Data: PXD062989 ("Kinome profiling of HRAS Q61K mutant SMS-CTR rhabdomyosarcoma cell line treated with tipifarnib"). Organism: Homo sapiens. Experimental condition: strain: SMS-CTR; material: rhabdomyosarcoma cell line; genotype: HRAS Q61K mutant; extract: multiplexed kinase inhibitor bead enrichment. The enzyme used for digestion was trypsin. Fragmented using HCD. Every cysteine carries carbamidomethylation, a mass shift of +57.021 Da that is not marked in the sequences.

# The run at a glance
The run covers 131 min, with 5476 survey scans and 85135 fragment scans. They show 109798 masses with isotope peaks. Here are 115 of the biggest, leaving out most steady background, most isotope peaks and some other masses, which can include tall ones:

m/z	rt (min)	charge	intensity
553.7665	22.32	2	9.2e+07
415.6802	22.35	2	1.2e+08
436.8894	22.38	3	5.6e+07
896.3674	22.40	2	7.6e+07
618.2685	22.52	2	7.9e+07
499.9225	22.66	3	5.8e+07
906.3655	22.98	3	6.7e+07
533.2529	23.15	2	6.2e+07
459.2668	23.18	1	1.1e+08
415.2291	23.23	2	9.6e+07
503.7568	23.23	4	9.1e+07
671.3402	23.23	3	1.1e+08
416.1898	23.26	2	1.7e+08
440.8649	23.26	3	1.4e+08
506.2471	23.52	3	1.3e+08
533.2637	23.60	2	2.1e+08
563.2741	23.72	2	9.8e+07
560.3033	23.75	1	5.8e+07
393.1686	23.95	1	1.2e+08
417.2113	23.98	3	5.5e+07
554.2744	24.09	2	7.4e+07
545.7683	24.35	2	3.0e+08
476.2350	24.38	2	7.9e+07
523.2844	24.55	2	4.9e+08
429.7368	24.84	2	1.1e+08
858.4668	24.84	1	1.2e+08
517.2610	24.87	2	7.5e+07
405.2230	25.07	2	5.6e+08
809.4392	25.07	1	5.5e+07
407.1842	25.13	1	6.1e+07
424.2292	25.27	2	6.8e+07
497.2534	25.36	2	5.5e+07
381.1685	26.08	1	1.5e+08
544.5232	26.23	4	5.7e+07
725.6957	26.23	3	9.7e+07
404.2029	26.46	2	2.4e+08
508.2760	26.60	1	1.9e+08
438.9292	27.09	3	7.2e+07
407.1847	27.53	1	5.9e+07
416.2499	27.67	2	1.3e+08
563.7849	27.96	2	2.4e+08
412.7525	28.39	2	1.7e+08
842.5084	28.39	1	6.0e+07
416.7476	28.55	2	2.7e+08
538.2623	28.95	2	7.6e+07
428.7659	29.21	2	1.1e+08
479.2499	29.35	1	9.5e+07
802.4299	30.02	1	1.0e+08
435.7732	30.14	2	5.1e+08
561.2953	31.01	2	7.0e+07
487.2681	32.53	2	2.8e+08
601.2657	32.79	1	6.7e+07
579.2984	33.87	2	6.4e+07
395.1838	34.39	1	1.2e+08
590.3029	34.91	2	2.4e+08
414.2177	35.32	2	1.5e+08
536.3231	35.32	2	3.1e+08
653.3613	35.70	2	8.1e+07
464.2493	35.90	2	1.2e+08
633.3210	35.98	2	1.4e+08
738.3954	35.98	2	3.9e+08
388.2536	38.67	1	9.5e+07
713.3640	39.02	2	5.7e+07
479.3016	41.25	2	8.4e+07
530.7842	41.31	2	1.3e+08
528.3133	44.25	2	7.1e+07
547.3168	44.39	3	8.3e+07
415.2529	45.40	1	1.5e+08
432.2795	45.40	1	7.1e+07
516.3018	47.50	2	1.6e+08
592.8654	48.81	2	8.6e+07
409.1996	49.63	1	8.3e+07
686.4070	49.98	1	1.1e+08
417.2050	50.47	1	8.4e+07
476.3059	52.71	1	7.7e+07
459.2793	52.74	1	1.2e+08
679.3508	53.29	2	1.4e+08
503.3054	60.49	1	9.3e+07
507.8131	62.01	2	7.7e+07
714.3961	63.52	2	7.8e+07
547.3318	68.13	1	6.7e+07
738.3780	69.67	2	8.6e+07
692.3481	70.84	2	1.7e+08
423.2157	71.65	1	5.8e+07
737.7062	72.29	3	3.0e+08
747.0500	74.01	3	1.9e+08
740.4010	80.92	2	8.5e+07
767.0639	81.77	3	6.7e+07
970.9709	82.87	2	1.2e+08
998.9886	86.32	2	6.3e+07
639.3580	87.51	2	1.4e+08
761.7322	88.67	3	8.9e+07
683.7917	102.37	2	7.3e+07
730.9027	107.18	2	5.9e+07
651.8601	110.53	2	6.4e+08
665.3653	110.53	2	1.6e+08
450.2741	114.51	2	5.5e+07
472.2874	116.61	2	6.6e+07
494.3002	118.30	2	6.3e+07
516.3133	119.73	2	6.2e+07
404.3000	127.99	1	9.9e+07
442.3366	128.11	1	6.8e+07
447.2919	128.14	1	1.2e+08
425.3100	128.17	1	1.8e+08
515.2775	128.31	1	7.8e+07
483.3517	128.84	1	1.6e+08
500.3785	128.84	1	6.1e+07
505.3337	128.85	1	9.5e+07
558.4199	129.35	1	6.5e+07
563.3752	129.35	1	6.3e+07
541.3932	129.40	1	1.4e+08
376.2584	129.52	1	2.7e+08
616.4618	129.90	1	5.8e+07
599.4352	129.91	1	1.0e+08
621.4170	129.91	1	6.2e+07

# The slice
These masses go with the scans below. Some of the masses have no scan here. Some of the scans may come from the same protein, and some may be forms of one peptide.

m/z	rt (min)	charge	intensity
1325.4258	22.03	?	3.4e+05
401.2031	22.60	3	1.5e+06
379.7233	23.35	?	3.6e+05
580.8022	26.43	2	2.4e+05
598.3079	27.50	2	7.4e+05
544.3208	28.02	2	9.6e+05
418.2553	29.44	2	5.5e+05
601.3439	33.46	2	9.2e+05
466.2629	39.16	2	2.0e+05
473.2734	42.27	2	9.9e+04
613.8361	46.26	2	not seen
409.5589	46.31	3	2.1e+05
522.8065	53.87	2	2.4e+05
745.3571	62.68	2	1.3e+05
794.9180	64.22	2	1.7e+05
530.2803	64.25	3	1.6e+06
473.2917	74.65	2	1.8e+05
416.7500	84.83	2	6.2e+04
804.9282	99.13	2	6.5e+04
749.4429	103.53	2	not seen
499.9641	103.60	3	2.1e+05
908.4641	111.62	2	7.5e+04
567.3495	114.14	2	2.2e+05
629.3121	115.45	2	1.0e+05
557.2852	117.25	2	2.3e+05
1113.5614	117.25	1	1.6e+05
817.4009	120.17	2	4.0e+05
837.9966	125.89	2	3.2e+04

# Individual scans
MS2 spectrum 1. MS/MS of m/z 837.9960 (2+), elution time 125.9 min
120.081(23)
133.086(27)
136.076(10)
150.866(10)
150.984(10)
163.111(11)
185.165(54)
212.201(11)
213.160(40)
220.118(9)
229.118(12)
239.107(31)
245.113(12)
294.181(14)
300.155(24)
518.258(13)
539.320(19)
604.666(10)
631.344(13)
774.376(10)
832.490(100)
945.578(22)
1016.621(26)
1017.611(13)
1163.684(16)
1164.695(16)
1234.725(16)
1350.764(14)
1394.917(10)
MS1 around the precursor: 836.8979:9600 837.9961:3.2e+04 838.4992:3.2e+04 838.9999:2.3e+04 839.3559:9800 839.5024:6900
Explained peaks: 294.181 (y2), 832.490 (y7), 945.578 (y8), 1016.621 (y9), 1163.684 (y10), 1234.725 (y11), 213.160 (b2), 185.165 (a2), 229.118 (int LD), 300.155 (int LDA), 539.320 (int PLTNL), 120.081 (immonium F), 1164.695 (y10 isotope)
Best hit: LVLDAFALPLTNLFK
Estimated probability: 0.99

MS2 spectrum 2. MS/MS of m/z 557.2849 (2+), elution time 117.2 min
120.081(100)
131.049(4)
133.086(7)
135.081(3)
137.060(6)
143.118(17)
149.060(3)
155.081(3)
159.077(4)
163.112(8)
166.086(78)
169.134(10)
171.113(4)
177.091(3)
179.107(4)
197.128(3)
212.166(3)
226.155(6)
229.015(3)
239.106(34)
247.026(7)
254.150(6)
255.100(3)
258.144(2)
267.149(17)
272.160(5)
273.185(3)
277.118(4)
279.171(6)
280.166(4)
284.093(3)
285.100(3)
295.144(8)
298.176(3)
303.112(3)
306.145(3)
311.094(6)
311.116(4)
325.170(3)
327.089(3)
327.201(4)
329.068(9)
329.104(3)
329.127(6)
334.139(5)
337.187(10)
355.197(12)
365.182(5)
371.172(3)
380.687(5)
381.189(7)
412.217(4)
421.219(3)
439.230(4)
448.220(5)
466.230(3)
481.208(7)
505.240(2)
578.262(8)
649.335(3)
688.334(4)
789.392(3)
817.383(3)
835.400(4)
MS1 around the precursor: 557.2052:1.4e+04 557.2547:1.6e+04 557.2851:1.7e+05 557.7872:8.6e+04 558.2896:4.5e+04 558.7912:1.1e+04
Explained peaks: 166.086 (y1), 279.171 (y2), 295.144 (b2), 481.208 (b4), 578.262 (b5), 835.400 (b8), 817.383 (b8-H2O), 267.149 (a2), 143.118 (int GI-CO), 155.081 (int GP), 159.077 (int TG), 169.134 (int PV-CO), 171.113 (int GI), 197.128 (int PV), 254.150 (int GPV), 258.144 (int VTG), 272.160 (int TGI), 277.118 (int FE), 280.166 (int PVT-H2O), 298.176 (int PVT), 334.139 (int FEG), 355.197 (int GPVT), 120.081 (immonium F)
Best hit: FFEGPVTGIF
Estimated probability: 0.98

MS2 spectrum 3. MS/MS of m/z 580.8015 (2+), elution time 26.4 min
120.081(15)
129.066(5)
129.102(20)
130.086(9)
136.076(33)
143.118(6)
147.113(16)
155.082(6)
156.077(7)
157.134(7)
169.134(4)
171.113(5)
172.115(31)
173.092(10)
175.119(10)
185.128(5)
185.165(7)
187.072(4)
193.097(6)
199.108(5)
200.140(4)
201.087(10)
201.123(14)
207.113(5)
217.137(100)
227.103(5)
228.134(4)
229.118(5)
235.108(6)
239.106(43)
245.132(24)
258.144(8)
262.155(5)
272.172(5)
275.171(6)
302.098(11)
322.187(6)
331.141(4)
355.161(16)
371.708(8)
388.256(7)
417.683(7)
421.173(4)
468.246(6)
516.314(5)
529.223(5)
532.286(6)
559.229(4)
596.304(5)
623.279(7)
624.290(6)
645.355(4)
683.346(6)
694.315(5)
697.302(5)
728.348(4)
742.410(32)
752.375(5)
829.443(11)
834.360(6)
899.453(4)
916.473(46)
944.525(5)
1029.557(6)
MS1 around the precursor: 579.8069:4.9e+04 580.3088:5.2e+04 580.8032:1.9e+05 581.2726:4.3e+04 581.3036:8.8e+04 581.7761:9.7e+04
Explained peaks: 147.113 (y1), 275.171 (y2), 388.256 (y3), 516.314 (y4), 645.355 (y5), 742.410 (y6), 371.708 (y6^2+), 829.443 (y7), 916.473 (y8), 1029.557 (y9), 245.132 (b2), 129.102 (y1-H2O), 130.086 (y1-NH3), 258.144 (y2-NH3), 899.453 (y8-NH3), 217.137 (a2), 199.108 (int PE-CO), 201.123 (int LS), 227.103 (int PE), 355.161 (int PEQ), 468.246 (int PEQI), 596.304 (int PEQIQ)
Best hit: MLSSPEQIQK
Estimated probability: 0.99

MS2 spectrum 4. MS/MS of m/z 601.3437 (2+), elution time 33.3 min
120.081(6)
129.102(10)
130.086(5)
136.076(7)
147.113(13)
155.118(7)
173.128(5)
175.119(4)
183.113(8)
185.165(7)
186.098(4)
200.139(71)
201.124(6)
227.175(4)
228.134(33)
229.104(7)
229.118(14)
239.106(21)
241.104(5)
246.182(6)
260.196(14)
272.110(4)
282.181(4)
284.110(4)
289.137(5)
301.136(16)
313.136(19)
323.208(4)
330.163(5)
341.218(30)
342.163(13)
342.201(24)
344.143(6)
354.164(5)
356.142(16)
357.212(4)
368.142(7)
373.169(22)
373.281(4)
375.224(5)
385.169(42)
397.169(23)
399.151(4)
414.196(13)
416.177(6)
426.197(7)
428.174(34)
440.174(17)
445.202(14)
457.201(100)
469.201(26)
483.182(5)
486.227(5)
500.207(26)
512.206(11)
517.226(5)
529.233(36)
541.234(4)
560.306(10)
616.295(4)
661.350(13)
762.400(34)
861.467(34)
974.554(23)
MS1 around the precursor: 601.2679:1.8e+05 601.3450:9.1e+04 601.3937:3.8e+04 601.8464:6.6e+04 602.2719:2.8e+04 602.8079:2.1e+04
Explained peaks: 147.113 (y1), 246.182 (y2), 375.224 (y3), 560.306 (y5), 661.350 (y6), 762.400 (y7), 861.467 (y8), 974.554 (y9), 228.134 (b2), 341.218 (b3), 129.102 (y1-H2O), 130.086 (y1-NH3), 357.212 (y3-H2O), 323.208 (b3-H2O), 200.139 (a2), 414.196 (int GQEV), 416.177 (int TGQE)
Best hit: NLLVTTGQEVK
Estimated probability: 0.99

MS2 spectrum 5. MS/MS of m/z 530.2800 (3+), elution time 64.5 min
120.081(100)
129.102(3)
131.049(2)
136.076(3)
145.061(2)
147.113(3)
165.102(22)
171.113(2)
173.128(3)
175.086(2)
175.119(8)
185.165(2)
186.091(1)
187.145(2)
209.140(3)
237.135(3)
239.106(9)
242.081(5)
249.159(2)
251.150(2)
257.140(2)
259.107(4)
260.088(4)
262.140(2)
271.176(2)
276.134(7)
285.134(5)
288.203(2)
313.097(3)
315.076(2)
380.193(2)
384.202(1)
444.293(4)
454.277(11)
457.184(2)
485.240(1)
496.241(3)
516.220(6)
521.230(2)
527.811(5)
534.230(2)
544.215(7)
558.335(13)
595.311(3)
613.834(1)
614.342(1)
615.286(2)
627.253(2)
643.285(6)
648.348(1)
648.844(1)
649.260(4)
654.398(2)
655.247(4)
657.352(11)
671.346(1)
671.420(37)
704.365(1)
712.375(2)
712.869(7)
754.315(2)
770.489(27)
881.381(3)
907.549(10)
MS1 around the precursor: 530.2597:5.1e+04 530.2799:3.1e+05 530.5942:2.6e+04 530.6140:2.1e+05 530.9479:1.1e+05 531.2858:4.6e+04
Explained peaks: 175.119 (y1), 288.203 (y2), 444.293 (y4), 558.335 (y5), 671.420 (y6), 770.489 (y7), 907.549 (y8), 454.277 (y8^2+), 527.811 (y9^2+), 613.834 (y11^2+), 657.352 (y12^2+), 276.134 (b2), 271.176 (y2-NH3), 654.398 (y6-NH3), 648.348 (y12-H2O^2+), 648.844 (y12-NH3^2+), 712.375 (y13-H2O^2+), 712.869 (y13-NH3^2+), 259.107 (b2-NH3), 145.061 (int SG), 209.140 (int HV-CO), 237.135 (int HV), 257.140 (int FH-CO), 260.088 (int SGD), 285.134 (int FH), 384.202 (int FHV), 457.184 (int GDFH), 120.081 (immonium F)
Best hit: FQSGDFHVINGVLR
Estimated probability: 0.99

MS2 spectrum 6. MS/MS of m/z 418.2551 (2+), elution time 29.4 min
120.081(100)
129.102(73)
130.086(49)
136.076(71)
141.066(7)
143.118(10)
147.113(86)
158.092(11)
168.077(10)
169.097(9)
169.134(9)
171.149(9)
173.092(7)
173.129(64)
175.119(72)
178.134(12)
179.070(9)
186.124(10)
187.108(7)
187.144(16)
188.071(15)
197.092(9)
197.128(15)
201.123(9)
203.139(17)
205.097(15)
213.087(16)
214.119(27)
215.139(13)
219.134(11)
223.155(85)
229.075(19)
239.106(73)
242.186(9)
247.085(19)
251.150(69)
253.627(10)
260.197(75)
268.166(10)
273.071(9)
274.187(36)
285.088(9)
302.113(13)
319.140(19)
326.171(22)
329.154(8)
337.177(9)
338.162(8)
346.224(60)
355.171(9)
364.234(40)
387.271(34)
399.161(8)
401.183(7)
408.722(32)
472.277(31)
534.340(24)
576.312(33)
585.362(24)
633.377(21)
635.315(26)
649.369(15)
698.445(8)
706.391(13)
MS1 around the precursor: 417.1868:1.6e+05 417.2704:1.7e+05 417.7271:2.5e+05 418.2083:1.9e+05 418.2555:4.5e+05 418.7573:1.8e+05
Explained peaks: 147.113 (y1), 260.197 (y2), 472.277 (y4), 585.362 (y5), 698.445 (y6), 251.150 (b2), 364.234 (b3), 576.312 (b5), 129.102 (y1-H2O), 130.086 (y1-NH3), 242.186 (y2-H2O), 346.224 (b3-H2O), 223.155 (a2), 326.171 (int LPD)
Best hit: HILPDLK
Estimated probability: 0.98

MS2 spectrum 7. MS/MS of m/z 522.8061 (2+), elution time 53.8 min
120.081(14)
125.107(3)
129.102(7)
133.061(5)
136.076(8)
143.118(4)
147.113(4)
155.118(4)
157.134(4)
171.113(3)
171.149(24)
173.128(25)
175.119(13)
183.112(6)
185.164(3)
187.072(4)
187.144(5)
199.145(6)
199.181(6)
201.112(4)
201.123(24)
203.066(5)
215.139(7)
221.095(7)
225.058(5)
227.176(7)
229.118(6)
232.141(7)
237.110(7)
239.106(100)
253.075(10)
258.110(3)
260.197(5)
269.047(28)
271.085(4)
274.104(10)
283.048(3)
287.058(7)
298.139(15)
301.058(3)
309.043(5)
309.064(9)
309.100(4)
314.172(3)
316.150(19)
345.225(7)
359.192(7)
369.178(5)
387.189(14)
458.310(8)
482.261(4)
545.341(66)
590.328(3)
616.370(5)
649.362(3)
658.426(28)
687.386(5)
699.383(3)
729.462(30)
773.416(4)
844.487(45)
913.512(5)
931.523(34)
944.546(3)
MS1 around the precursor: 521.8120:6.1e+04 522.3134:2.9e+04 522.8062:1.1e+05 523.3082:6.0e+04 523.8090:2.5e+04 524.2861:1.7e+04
Explained peaks: 175.119 (y1), 232.141 (y2), 345.225 (y3), 458.310 (y4), 545.341 (y5), 658.426 (y6), 729.462 (y7), 844.487 (y8), 931.523 (y9), 201.123 (b2), 316.150 (b3), 387.189 (b4), 913.512 (y9-H2O), 183.112 (b2-H2O), 298.139 (b3-H2O), 369.178 (b4-H2O), 482.261 (b5-H2O), 173.128 (a2), 359.192 (a4), 143.118 (int IG-CO), 171.113 (int IG), 187.072 (int DA), 199.181 (int II-CO), 203.066 (int SD), 227.176 (int II), 274.104 (int SDA)
Best hit: LSDAISIIGR
Estimated probability: 0.99

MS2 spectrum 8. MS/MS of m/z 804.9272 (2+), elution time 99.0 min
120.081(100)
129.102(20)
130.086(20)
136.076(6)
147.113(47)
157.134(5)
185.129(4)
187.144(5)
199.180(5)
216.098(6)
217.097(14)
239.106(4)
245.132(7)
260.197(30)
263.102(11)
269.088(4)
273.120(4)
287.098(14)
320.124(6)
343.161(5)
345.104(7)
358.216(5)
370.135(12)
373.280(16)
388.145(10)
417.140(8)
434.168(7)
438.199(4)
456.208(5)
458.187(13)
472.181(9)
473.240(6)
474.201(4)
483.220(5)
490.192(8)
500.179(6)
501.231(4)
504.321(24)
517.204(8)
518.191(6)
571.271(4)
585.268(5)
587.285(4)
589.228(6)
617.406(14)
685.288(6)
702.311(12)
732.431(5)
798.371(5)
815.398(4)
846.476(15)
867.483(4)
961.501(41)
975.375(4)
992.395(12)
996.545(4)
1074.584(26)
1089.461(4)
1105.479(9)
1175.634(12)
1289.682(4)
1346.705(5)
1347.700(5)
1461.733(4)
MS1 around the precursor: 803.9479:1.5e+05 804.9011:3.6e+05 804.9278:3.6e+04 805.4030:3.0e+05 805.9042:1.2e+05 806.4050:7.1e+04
Explained peaks: 147.113 (y1), 260.197 (y2), 867.483 (y7), 501.231 (b5), 129.102 (y1-H2O), 130.086 (y1-NH3), 483.220 (b5-H2O), 136.076 (immonium Y)
Best hit: LSDANLQTLTEYLK
Estimated probability: 0.80

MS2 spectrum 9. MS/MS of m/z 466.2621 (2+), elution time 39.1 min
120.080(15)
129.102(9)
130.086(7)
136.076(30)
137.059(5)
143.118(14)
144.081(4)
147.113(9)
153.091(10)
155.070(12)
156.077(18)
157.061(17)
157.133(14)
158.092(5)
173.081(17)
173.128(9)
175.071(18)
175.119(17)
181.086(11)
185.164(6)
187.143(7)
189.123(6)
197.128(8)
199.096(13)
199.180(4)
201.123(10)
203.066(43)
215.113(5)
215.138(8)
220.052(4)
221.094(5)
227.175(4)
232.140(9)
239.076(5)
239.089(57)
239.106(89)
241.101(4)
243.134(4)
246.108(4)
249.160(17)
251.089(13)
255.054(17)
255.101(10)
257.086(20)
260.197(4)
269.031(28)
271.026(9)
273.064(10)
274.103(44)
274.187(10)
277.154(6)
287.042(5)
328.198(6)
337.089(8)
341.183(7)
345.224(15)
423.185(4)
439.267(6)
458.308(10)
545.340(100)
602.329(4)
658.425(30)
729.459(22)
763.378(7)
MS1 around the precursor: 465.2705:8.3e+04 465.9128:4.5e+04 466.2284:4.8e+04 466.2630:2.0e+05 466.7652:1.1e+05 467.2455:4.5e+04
Relative to scan 7, this peptide measures about 113.09 Da lighter. Shared peaks include that scan's y1, y2, y3, y4, y5, y6 and y7. Moved by the same mass: that scan's b3 to 203.066 (b2 here), b4 to 274.103 (b3 here).
Explained peaks: 175.119 (y1), 232.140 (y2), 345.224 (y3), 458.308 (y4), 545.340 (y5), 658.425 (y6), 729.459 (y7), 203.066 (b2), 274.103 (b3), 158.092 (y1-NH3), 215.113 (y2-NH3), 328.198 (y3-NH3), 175.071 (a2), 246.108 (a3)
Best hit: SDAISIIGR
Estimated probability: 0.99

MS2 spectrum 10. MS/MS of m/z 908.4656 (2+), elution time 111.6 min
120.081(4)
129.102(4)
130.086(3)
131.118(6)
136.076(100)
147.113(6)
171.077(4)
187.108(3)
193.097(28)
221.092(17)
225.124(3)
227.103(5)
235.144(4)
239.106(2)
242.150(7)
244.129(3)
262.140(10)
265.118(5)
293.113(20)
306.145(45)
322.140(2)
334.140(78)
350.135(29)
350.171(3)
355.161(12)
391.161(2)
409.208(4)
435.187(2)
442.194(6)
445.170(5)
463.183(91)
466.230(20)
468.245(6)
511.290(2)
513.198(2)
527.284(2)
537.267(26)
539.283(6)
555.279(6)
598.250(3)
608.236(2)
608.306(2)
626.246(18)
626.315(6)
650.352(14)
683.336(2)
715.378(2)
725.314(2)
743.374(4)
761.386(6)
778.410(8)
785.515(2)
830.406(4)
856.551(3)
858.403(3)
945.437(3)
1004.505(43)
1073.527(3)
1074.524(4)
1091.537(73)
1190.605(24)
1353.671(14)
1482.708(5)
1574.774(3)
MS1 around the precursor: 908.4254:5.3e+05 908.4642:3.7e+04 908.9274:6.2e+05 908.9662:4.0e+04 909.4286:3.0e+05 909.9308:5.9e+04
Explained peaks: 147.113 (y1), 785.515 (y7), 856.551 (y8), 1574.774 (y14), 242.150 (b2), 129.102 (y1-H2O), 130.086 (y1-NH3), 225.124 (b2-NH3)
Best hit: LQTDDEEEAGLLELLK
Estimated probability: 0.40

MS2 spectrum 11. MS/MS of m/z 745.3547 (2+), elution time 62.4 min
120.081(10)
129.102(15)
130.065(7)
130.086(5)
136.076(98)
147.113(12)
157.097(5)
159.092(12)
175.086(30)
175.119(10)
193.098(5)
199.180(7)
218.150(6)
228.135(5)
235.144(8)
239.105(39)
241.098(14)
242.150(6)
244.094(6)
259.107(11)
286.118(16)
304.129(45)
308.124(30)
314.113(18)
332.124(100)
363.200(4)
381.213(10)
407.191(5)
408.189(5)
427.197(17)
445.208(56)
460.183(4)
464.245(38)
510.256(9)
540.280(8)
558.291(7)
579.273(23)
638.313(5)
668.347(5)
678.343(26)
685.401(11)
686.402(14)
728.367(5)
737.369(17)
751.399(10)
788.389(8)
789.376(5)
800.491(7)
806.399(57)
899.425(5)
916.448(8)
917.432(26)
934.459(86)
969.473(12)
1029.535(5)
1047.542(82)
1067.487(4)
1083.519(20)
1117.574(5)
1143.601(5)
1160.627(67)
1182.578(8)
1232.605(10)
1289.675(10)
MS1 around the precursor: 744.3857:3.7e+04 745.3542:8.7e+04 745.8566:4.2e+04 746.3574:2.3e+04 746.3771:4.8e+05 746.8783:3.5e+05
Explained peaks: 147.113 (y1), 218.150 (y2), 381.213 (y3), 510.256 (y4), 638.313 (y5), 751.399 (y6), 969.473 (y8), 1083.519 (y9), 1182.578 (y10), 308.124 (b3), 407.191 (b4), 129.102 (y1-H2O), 130.086 (y1-NH3), 363.200 (y3-H2O), 136.076 (immonium Y)
Best hit: SGYVNSMLQEYAK
Estimated probability: 0.99

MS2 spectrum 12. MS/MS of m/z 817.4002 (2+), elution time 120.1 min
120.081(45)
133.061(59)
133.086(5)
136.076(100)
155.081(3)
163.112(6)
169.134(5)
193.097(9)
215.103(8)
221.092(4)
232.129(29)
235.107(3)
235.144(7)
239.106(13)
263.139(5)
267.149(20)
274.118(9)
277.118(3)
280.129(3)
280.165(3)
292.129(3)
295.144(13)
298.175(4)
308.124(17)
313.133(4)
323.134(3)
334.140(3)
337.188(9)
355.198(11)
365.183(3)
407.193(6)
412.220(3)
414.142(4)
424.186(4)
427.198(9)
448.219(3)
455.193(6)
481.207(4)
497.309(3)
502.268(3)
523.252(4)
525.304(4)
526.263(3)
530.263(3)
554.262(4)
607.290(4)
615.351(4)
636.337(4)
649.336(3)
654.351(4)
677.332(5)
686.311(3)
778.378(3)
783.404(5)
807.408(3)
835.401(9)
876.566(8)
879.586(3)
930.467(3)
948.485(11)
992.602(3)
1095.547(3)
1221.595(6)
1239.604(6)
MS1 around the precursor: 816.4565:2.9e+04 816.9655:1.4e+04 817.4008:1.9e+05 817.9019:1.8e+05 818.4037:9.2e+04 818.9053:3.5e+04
Relative to scan 2, this peptide measures about 520.23 Da heavier. The peaks in common include that scan's b2, b4 and b8. Moved by the same mass: that scan's y1 to 686.311 (y6 here).
Explained peaks: 133.061 (y1), 232.129 (y2), 686.311 (y6), 295.144 (b2), 424.186 (b3), 481.207 (b4), 677.332 (b6), 778.378 (b7), 835.401 (b8), 948.485 (b9), 1095.547 (b10), 1239.604 (b12), 215.103 (y2-NH3), 930.467 (b9-H2O), 1221.595 (b12-H2O), 267.149 (a2), 649.336 (a6), 807.408 (a8), 155.081 (int GP), 193.097 (int GY-CO), 221.092 (int GY), 235.107 (int FS), 235.144 (int YV-CO), 263.139 (int YV), 274.118 (int FSG-H2O), 277.118 (int FE), 280.165 (int PVT-H2O), 292.129 (int FSG), 298.175 (int PVT), 308.124 (int SGY), 334.140 (int FEG), 355.198 (int GPVT), 407.193 (int SGYV), 455.193 (int FSGY), 615.351 (int PVTGIF), 120.081 (immonium F), 136.076 (immonium Y)
Best hit: FFEGPVTGIFSGYVN
Estimated probability: 0.99

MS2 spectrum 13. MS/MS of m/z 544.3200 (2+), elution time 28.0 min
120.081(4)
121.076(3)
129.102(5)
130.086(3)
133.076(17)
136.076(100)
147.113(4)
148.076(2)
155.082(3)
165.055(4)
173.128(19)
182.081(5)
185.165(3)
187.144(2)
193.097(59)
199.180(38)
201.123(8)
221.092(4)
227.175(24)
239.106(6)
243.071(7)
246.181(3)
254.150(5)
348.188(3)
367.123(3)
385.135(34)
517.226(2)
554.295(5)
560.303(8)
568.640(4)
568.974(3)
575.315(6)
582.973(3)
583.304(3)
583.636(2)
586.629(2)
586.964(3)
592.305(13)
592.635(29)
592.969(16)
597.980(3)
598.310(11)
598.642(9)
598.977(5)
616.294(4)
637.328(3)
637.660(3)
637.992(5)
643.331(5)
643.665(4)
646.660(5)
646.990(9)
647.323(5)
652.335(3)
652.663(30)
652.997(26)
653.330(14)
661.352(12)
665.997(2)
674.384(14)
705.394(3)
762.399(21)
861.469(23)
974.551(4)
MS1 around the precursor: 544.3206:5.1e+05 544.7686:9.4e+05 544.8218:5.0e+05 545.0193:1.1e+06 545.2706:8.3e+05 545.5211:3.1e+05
Relative to scan 4, the neutral mass is about 114.05 Da lighter. Recurring here: that scan's y1, y2, y5, y6, y7, y8 and y9. Moved by the same mass: that scan's b3 to 227.175 (b2 here).
Explained peaks: 147.113 (y1), 246.181 (y2), 560.303 (y5), 661.352 (y6), 762.399 (y7), 861.469 (y8), 974.551 (y9), 227.175 (b2), 129.102 (y1-H2O), 130.086 (y1-NH3), 199.180 (a2)
Best hit: LLVTTGQEVK
Estimated probability: 0.99

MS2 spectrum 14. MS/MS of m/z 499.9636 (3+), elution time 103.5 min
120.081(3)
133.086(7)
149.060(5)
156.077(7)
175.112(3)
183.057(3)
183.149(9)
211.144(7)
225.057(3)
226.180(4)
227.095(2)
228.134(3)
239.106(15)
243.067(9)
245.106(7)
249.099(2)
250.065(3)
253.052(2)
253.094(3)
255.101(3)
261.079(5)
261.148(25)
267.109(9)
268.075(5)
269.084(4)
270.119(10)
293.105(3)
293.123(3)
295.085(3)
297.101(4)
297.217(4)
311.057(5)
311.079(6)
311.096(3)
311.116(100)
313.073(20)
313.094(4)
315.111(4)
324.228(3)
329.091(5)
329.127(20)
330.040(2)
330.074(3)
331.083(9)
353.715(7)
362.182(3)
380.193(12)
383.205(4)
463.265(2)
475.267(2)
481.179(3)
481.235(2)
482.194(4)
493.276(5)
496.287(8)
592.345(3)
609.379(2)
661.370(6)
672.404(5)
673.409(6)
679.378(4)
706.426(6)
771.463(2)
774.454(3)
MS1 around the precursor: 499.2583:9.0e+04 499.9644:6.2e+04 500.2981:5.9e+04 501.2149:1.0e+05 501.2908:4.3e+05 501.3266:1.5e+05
Explained peaks: 156.077 (y1), 270.119 (y2), 383.205 (y3), 496.287 (y4), 706.426 (y6), 353.715 (y6^2+), 267.109 (b2), 380.193 (b3), 493.276 (b4), 592.345 (b5), 679.378 (b6), 253.094 (y2-NH3), 249.099 (b2-H2O), 362.182 (b3-H2O), 475.267 (b4-H2O), 661.370 (b6-H2O), 774.454 (b7-H2O), 324.228 (int IPL)
Best hit: EHLLVSIPLLINH
Estimated probability: 0.99

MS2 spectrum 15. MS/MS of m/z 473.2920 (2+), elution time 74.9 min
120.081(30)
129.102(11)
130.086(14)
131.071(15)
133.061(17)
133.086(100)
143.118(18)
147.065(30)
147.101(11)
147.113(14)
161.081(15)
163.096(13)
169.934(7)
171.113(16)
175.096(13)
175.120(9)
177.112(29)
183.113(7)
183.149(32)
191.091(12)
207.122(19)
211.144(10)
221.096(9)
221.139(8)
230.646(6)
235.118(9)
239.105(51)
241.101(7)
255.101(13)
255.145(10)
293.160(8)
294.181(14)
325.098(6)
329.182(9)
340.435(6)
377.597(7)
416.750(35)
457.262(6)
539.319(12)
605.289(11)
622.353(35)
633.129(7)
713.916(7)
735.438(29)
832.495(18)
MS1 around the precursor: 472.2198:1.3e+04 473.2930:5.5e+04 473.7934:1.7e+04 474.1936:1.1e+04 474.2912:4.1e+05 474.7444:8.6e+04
Explained peaks: 147.113 (y1), 294.181 (y2), 622.353 (y5), 735.438 (y6), 832.495 (y7), 416.750 (y7^2+), 211.144 (b2), 539.319 (b5), 129.102 (y1-H2O), 130.086 (y1-NH3), 183.149 (a2), 329.182 (int LTN), 120.081 (immonium F)
Best hit: LPLTNLFK
Estimated probability: 0.99

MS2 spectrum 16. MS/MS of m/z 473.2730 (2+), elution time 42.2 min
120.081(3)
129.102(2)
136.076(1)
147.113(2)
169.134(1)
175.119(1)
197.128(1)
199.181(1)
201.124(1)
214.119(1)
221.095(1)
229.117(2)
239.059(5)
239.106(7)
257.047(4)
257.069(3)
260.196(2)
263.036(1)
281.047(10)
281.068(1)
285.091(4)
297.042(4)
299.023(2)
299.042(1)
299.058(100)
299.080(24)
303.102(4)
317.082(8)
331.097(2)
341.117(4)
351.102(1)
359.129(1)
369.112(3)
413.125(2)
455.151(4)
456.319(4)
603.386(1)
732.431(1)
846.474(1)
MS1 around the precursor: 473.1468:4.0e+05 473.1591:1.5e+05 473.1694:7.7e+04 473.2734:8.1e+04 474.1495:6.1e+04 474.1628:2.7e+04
Explained peaks: 147.113 (y1), 260.196 (y2), 456.319 (y4), 603.386 (y5), 732.431 (y6), 846.474 (y7), 214.119 (b2), 129.102 (y1-H2O), 120.081 (immonium F)
Best hit: VNEFPVLK
Estimated probability: 0.90

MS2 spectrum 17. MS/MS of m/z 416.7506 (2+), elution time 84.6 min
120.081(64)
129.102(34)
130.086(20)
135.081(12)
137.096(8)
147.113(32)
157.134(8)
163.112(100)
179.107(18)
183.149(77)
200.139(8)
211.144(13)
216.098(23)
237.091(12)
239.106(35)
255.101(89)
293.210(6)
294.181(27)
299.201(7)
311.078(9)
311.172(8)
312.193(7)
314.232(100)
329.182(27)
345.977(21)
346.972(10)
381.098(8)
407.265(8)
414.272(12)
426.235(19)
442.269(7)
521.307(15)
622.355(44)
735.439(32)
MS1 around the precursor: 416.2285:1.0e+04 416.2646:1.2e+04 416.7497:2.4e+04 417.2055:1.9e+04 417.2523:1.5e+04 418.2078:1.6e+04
Against scan 15, this peptide measures about 113.08 Da lighter. The peaks in common include that scan's y1, y2, y5 and y6. Shifted by that mass: that scan's b5 to 426.235 (b4 here).
Explained peaks: 147.113 (y1), 294.181 (y2), 407.265 (y3), 521.307 (y4), 622.355 (y5), 735.439 (y6), 211.144 (b2), 312.193 (b3), 426.235 (b4), 129.102 (y1-H2O), 130.086 (y1-NH3), 183.149 (a2), 311.172 (int LTN-H2O), 329.182 (int LTN), 442.269 (int LTNL), 120.081 (immonium F)
Best hit: PLTNLFK
Estimated probability: 0.99

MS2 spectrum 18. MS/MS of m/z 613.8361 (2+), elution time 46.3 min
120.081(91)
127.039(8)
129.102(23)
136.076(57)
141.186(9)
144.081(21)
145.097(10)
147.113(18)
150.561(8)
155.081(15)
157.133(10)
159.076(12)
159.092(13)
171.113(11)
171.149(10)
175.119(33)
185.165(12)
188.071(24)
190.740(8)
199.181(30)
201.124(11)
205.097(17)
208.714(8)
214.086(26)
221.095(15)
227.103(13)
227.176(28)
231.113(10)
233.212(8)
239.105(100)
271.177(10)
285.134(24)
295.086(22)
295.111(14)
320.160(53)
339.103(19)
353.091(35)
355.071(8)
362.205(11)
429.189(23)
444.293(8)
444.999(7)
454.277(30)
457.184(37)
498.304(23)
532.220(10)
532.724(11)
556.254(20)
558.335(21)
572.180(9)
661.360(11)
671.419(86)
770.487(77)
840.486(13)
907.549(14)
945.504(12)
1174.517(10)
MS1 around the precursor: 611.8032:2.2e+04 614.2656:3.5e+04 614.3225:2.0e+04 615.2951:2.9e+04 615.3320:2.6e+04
Against scan 5, the neutral mass is about 362.16 Da lighter. Recurring here: scan 5's y1, y4, y5, y6, y7, y8 and y8^2+.
Explained peaks: 175.119 (y1), 444.293 (y4), 558.335 (y5), 671.419 (y6), 770.487 (y7), 907.549 (y8), 454.277 (y8^2+), 457.184 (b4), 556.254 (b5), 271.177 (y2-NH3), 429.189 (a4), 120.081 (immonium F)
Best hit: GDFHVINGVLR
Estimated probability: 0.99

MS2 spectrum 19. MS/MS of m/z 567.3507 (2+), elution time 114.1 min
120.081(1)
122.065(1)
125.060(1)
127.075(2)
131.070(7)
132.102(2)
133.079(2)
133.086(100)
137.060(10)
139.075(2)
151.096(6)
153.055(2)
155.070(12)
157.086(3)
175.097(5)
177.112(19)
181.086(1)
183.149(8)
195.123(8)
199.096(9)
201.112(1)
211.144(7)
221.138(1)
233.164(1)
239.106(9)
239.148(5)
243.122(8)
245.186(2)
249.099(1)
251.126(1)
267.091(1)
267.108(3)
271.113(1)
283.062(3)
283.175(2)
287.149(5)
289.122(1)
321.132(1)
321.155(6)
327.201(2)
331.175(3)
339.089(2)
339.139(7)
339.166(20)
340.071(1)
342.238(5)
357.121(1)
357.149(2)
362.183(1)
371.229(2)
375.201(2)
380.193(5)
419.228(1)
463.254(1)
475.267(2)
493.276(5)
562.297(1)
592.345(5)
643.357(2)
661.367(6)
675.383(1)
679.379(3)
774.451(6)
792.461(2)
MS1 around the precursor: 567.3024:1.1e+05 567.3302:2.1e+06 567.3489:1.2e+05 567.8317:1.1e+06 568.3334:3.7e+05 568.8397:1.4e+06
Against scan 14, this peptide measures about 364.18 Da lighter. Shared peaks include that scan's b2, b3, b4, b5 and b6. Moved by the same mass: that scan's y4 to 132.102 (y1 here), y6 to 342.238 (y3 here).
Explained peaks: 132.102 (y1), 245.186 (y2), 342.238 (y3), 267.108 (b2), 380.193 (b3), 493.276 (b4), 592.345 (b5), 679.379 (b6), 792.461 (b7), 249.099 (b2-H2O), 362.183 (b3-H2O), 475.267 (b4-H2O), 661.367 (b6-H2O), 774.451 (b7-H2O)
Best hit: EHLLVSIPLL
Estimated probability: 0.90

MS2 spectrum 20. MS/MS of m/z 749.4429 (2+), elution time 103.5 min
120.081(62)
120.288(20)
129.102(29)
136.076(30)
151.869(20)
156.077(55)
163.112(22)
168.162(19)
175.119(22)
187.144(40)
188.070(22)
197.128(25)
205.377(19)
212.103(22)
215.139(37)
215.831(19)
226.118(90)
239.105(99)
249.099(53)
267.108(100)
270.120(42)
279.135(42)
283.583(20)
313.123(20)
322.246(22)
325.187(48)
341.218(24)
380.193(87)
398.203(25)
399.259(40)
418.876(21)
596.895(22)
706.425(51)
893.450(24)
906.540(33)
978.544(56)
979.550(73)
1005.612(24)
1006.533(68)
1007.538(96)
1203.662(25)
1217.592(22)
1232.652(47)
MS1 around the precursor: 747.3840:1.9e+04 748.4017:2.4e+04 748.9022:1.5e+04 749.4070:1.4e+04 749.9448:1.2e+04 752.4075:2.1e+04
The same neutral mass as scan 14, at another charge and at about the same time. Recurring here: that scan's b2, b3, y1, y2 and y6.
Explained peaks: 156.077 (y1), 270.120 (y2), 706.425 (y6), 906.540 (y8), 1005.612 (y9), 267.108 (b2), 380.193 (b3), 249.099 (b2-H2O), 341.218 (int LIN)
Best hit: EHLLVSIPLLINH
Estimated probability: 0.99

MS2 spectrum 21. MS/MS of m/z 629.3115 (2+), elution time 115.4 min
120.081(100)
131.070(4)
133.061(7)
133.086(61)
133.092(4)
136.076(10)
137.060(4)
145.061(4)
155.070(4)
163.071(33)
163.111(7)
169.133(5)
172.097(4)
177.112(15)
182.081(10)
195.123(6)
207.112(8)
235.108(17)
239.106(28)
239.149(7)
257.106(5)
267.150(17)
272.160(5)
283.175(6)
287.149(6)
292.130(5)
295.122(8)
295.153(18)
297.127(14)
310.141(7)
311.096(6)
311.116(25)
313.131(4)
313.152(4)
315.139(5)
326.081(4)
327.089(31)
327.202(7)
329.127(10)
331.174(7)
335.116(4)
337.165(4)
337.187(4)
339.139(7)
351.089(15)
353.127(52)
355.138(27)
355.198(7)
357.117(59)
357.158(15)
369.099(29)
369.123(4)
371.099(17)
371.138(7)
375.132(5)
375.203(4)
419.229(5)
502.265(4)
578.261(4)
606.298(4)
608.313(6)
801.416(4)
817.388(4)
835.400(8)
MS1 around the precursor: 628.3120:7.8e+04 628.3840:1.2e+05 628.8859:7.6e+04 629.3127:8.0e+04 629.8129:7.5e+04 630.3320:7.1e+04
Compared with scan 2, the neutral mass is about 144.05 Da heavier. Shared peaks include scan 2's b5 and b8. Moved by the same mass: scan 2's y1 to 310.141 (y3 here).
Explained peaks: 163.071 (y2), 310.141 (y3), 578.261 (b5), 835.400 (b8), 145.061 (y2-H2O), 292.130 (y3-H2O), 817.388 (b8-H2O), 267.150 (a2), 272.160 (int TGI), 355.198 (int GPVT), 419.229 (int TGIF), 120.081 (immonium F)
Best hit: FFEGPVTGIFSG
Estimated probability: 0.75

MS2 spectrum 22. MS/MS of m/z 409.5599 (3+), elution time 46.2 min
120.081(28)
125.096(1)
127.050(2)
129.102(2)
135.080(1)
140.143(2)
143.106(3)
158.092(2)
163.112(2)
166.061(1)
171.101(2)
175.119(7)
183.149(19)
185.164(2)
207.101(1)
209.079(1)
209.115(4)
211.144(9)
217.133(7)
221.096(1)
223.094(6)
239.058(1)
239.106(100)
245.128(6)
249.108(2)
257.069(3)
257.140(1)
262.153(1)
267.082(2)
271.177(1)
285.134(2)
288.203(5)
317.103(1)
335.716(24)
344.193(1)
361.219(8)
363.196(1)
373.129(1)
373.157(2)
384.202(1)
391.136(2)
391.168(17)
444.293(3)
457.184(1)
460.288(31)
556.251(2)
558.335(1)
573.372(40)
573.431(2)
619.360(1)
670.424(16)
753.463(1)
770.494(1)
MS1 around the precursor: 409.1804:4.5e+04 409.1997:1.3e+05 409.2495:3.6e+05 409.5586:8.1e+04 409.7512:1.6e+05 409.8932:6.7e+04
The same neutral mass as scan 18, in a different charge state and at about the same time. Shared peaks include scan 18's b4, b5, y1, y4, y5 and y7.
Explained peaks: 175.119 (y1), 288.203 (y2), 444.293 (y4), 558.335 (y5), 770.494 (y7), 457.184 (b4), 556.251 (b5), 158.092 (y1-NH3), 271.177 (y2-NH3), 753.463 (y7-NH3), 120.081 (immonium F)
Best hit: GDFHVINGVLR
Estimated probability: 0.90

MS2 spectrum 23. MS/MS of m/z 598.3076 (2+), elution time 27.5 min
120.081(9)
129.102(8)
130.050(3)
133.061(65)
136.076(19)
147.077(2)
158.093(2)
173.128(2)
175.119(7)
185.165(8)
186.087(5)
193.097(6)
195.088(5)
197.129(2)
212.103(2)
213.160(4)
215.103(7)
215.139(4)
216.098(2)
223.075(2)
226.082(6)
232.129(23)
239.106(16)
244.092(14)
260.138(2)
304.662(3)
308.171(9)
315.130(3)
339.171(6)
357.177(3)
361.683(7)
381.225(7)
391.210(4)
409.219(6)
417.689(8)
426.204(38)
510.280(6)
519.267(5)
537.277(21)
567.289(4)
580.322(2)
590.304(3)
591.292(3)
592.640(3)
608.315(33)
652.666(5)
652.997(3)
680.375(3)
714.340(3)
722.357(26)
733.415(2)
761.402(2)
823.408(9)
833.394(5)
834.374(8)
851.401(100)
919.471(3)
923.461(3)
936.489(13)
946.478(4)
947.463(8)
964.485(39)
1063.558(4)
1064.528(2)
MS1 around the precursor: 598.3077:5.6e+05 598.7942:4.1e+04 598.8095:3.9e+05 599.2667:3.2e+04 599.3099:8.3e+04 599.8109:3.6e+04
Explained peaks: 133.061 (y1), 232.129 (y2), 195.088 (b2), 308.171 (b3), 409.219 (b4), 537.277 (b5), 608.315 (b6), 304.662 (b6^2+), 722.357 (b7), 361.683 (b7^2+), 851.401 (b8), 426.204 (b8^2+), 964.485 (b9), 1063.558 (b10), 215.103 (y2-NH3), 391.210 (b4-H2O), 519.267 (b5-H2O), 260.138 (b5-H2O^2+), 590.304 (b6-H2O), 591.292 (b6-NH3), 833.394 (b8-H2O), 834.374 (b8-NH3), 417.689 (b8-NH3^2+), 946.478 (b9-H2O), 947.463 (b9-NH3), 381.225 (a4), 580.322 (a6), 823.408 (a8), 936.489 (a9), 158.093 (int AN-CO), 185.165 (int LV-CO), 186.087 (int AN), 197.129 (int IT-H2O), 213.160 (int LV), 215.139 (int IT), 216.098 (int NE-CO), 226.082 (int NE-H2O), 244.092 (int NE), 315.130 (int ANE), 357.177 (int NEL)
Best hit: HGITQANELVN
Estimated probability: 0.99

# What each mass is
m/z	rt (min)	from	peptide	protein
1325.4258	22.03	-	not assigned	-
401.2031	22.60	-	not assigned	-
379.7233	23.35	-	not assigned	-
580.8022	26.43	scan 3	MLSSPEQIQK	CSE1L
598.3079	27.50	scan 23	HGITQANELVN	CSE1L
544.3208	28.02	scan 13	LLVTTGQEVK	CSE1L
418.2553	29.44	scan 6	HILPDLK	CSE1L
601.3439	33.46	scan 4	NLLVTTGQEVK	CSE1L
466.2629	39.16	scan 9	SDAISIIGR	CSE1L
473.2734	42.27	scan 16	VNEFPVLK	CSE1L
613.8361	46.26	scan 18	GDFHVINGVLR	CSE1L
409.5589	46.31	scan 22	GDFHVINGVLR	CSE1L
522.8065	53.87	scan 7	LSDAISIIGR	CSE1L
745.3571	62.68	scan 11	SGYVNSMLQEYAK	CSE1L
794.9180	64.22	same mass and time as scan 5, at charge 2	FQSGDFHVINGVLR	CSE1L
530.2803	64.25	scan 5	FQSGDFHVINGVLR	CSE1L
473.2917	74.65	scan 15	LPLTNLFK	CSE1L
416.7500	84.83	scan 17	PLTNLFK	CSE1L
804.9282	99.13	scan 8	LSDANLQTLTEYLK (uncertain)	CSE1L, if the peptide is right
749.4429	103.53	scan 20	EHLLVSIPLLINH	CSE1L
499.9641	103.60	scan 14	EHLLVSIPLLINH	CSE1L
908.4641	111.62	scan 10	LQTDDEEEAGLLELLK (only a guess)	CSE1L, if the peptide is right
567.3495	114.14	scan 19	EHLLVSIPLL	CSE1L
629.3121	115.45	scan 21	FFEGPVTGIFSG (uncertain)	CSE1L, if the peptide is right
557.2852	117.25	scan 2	FFEGPVTGIF	CSE1L
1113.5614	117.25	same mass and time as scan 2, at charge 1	FFEGPVTGIF	CSE1L
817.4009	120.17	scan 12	FFEGPVTGIFSGYVN	CSE1L
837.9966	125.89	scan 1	LVLDAFALPLTNLFK	CSE1L

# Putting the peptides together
- Scans 1, 2, 3, 4, 5, 6, 7, 9, 11, 12, 13, 14, 15, 16, 17, 18, 19, 20, 22 and 23: 18 peptides of Exportin-2 (CSE1L, P55060). These scans cover residues 100-109, 111-120, 138-151, 175-189, 299-309, 396-418, 446-456, 464-470, 474-481 and 498-510 of its 971 residues. Scans 8, 10 and 21 may belong here too.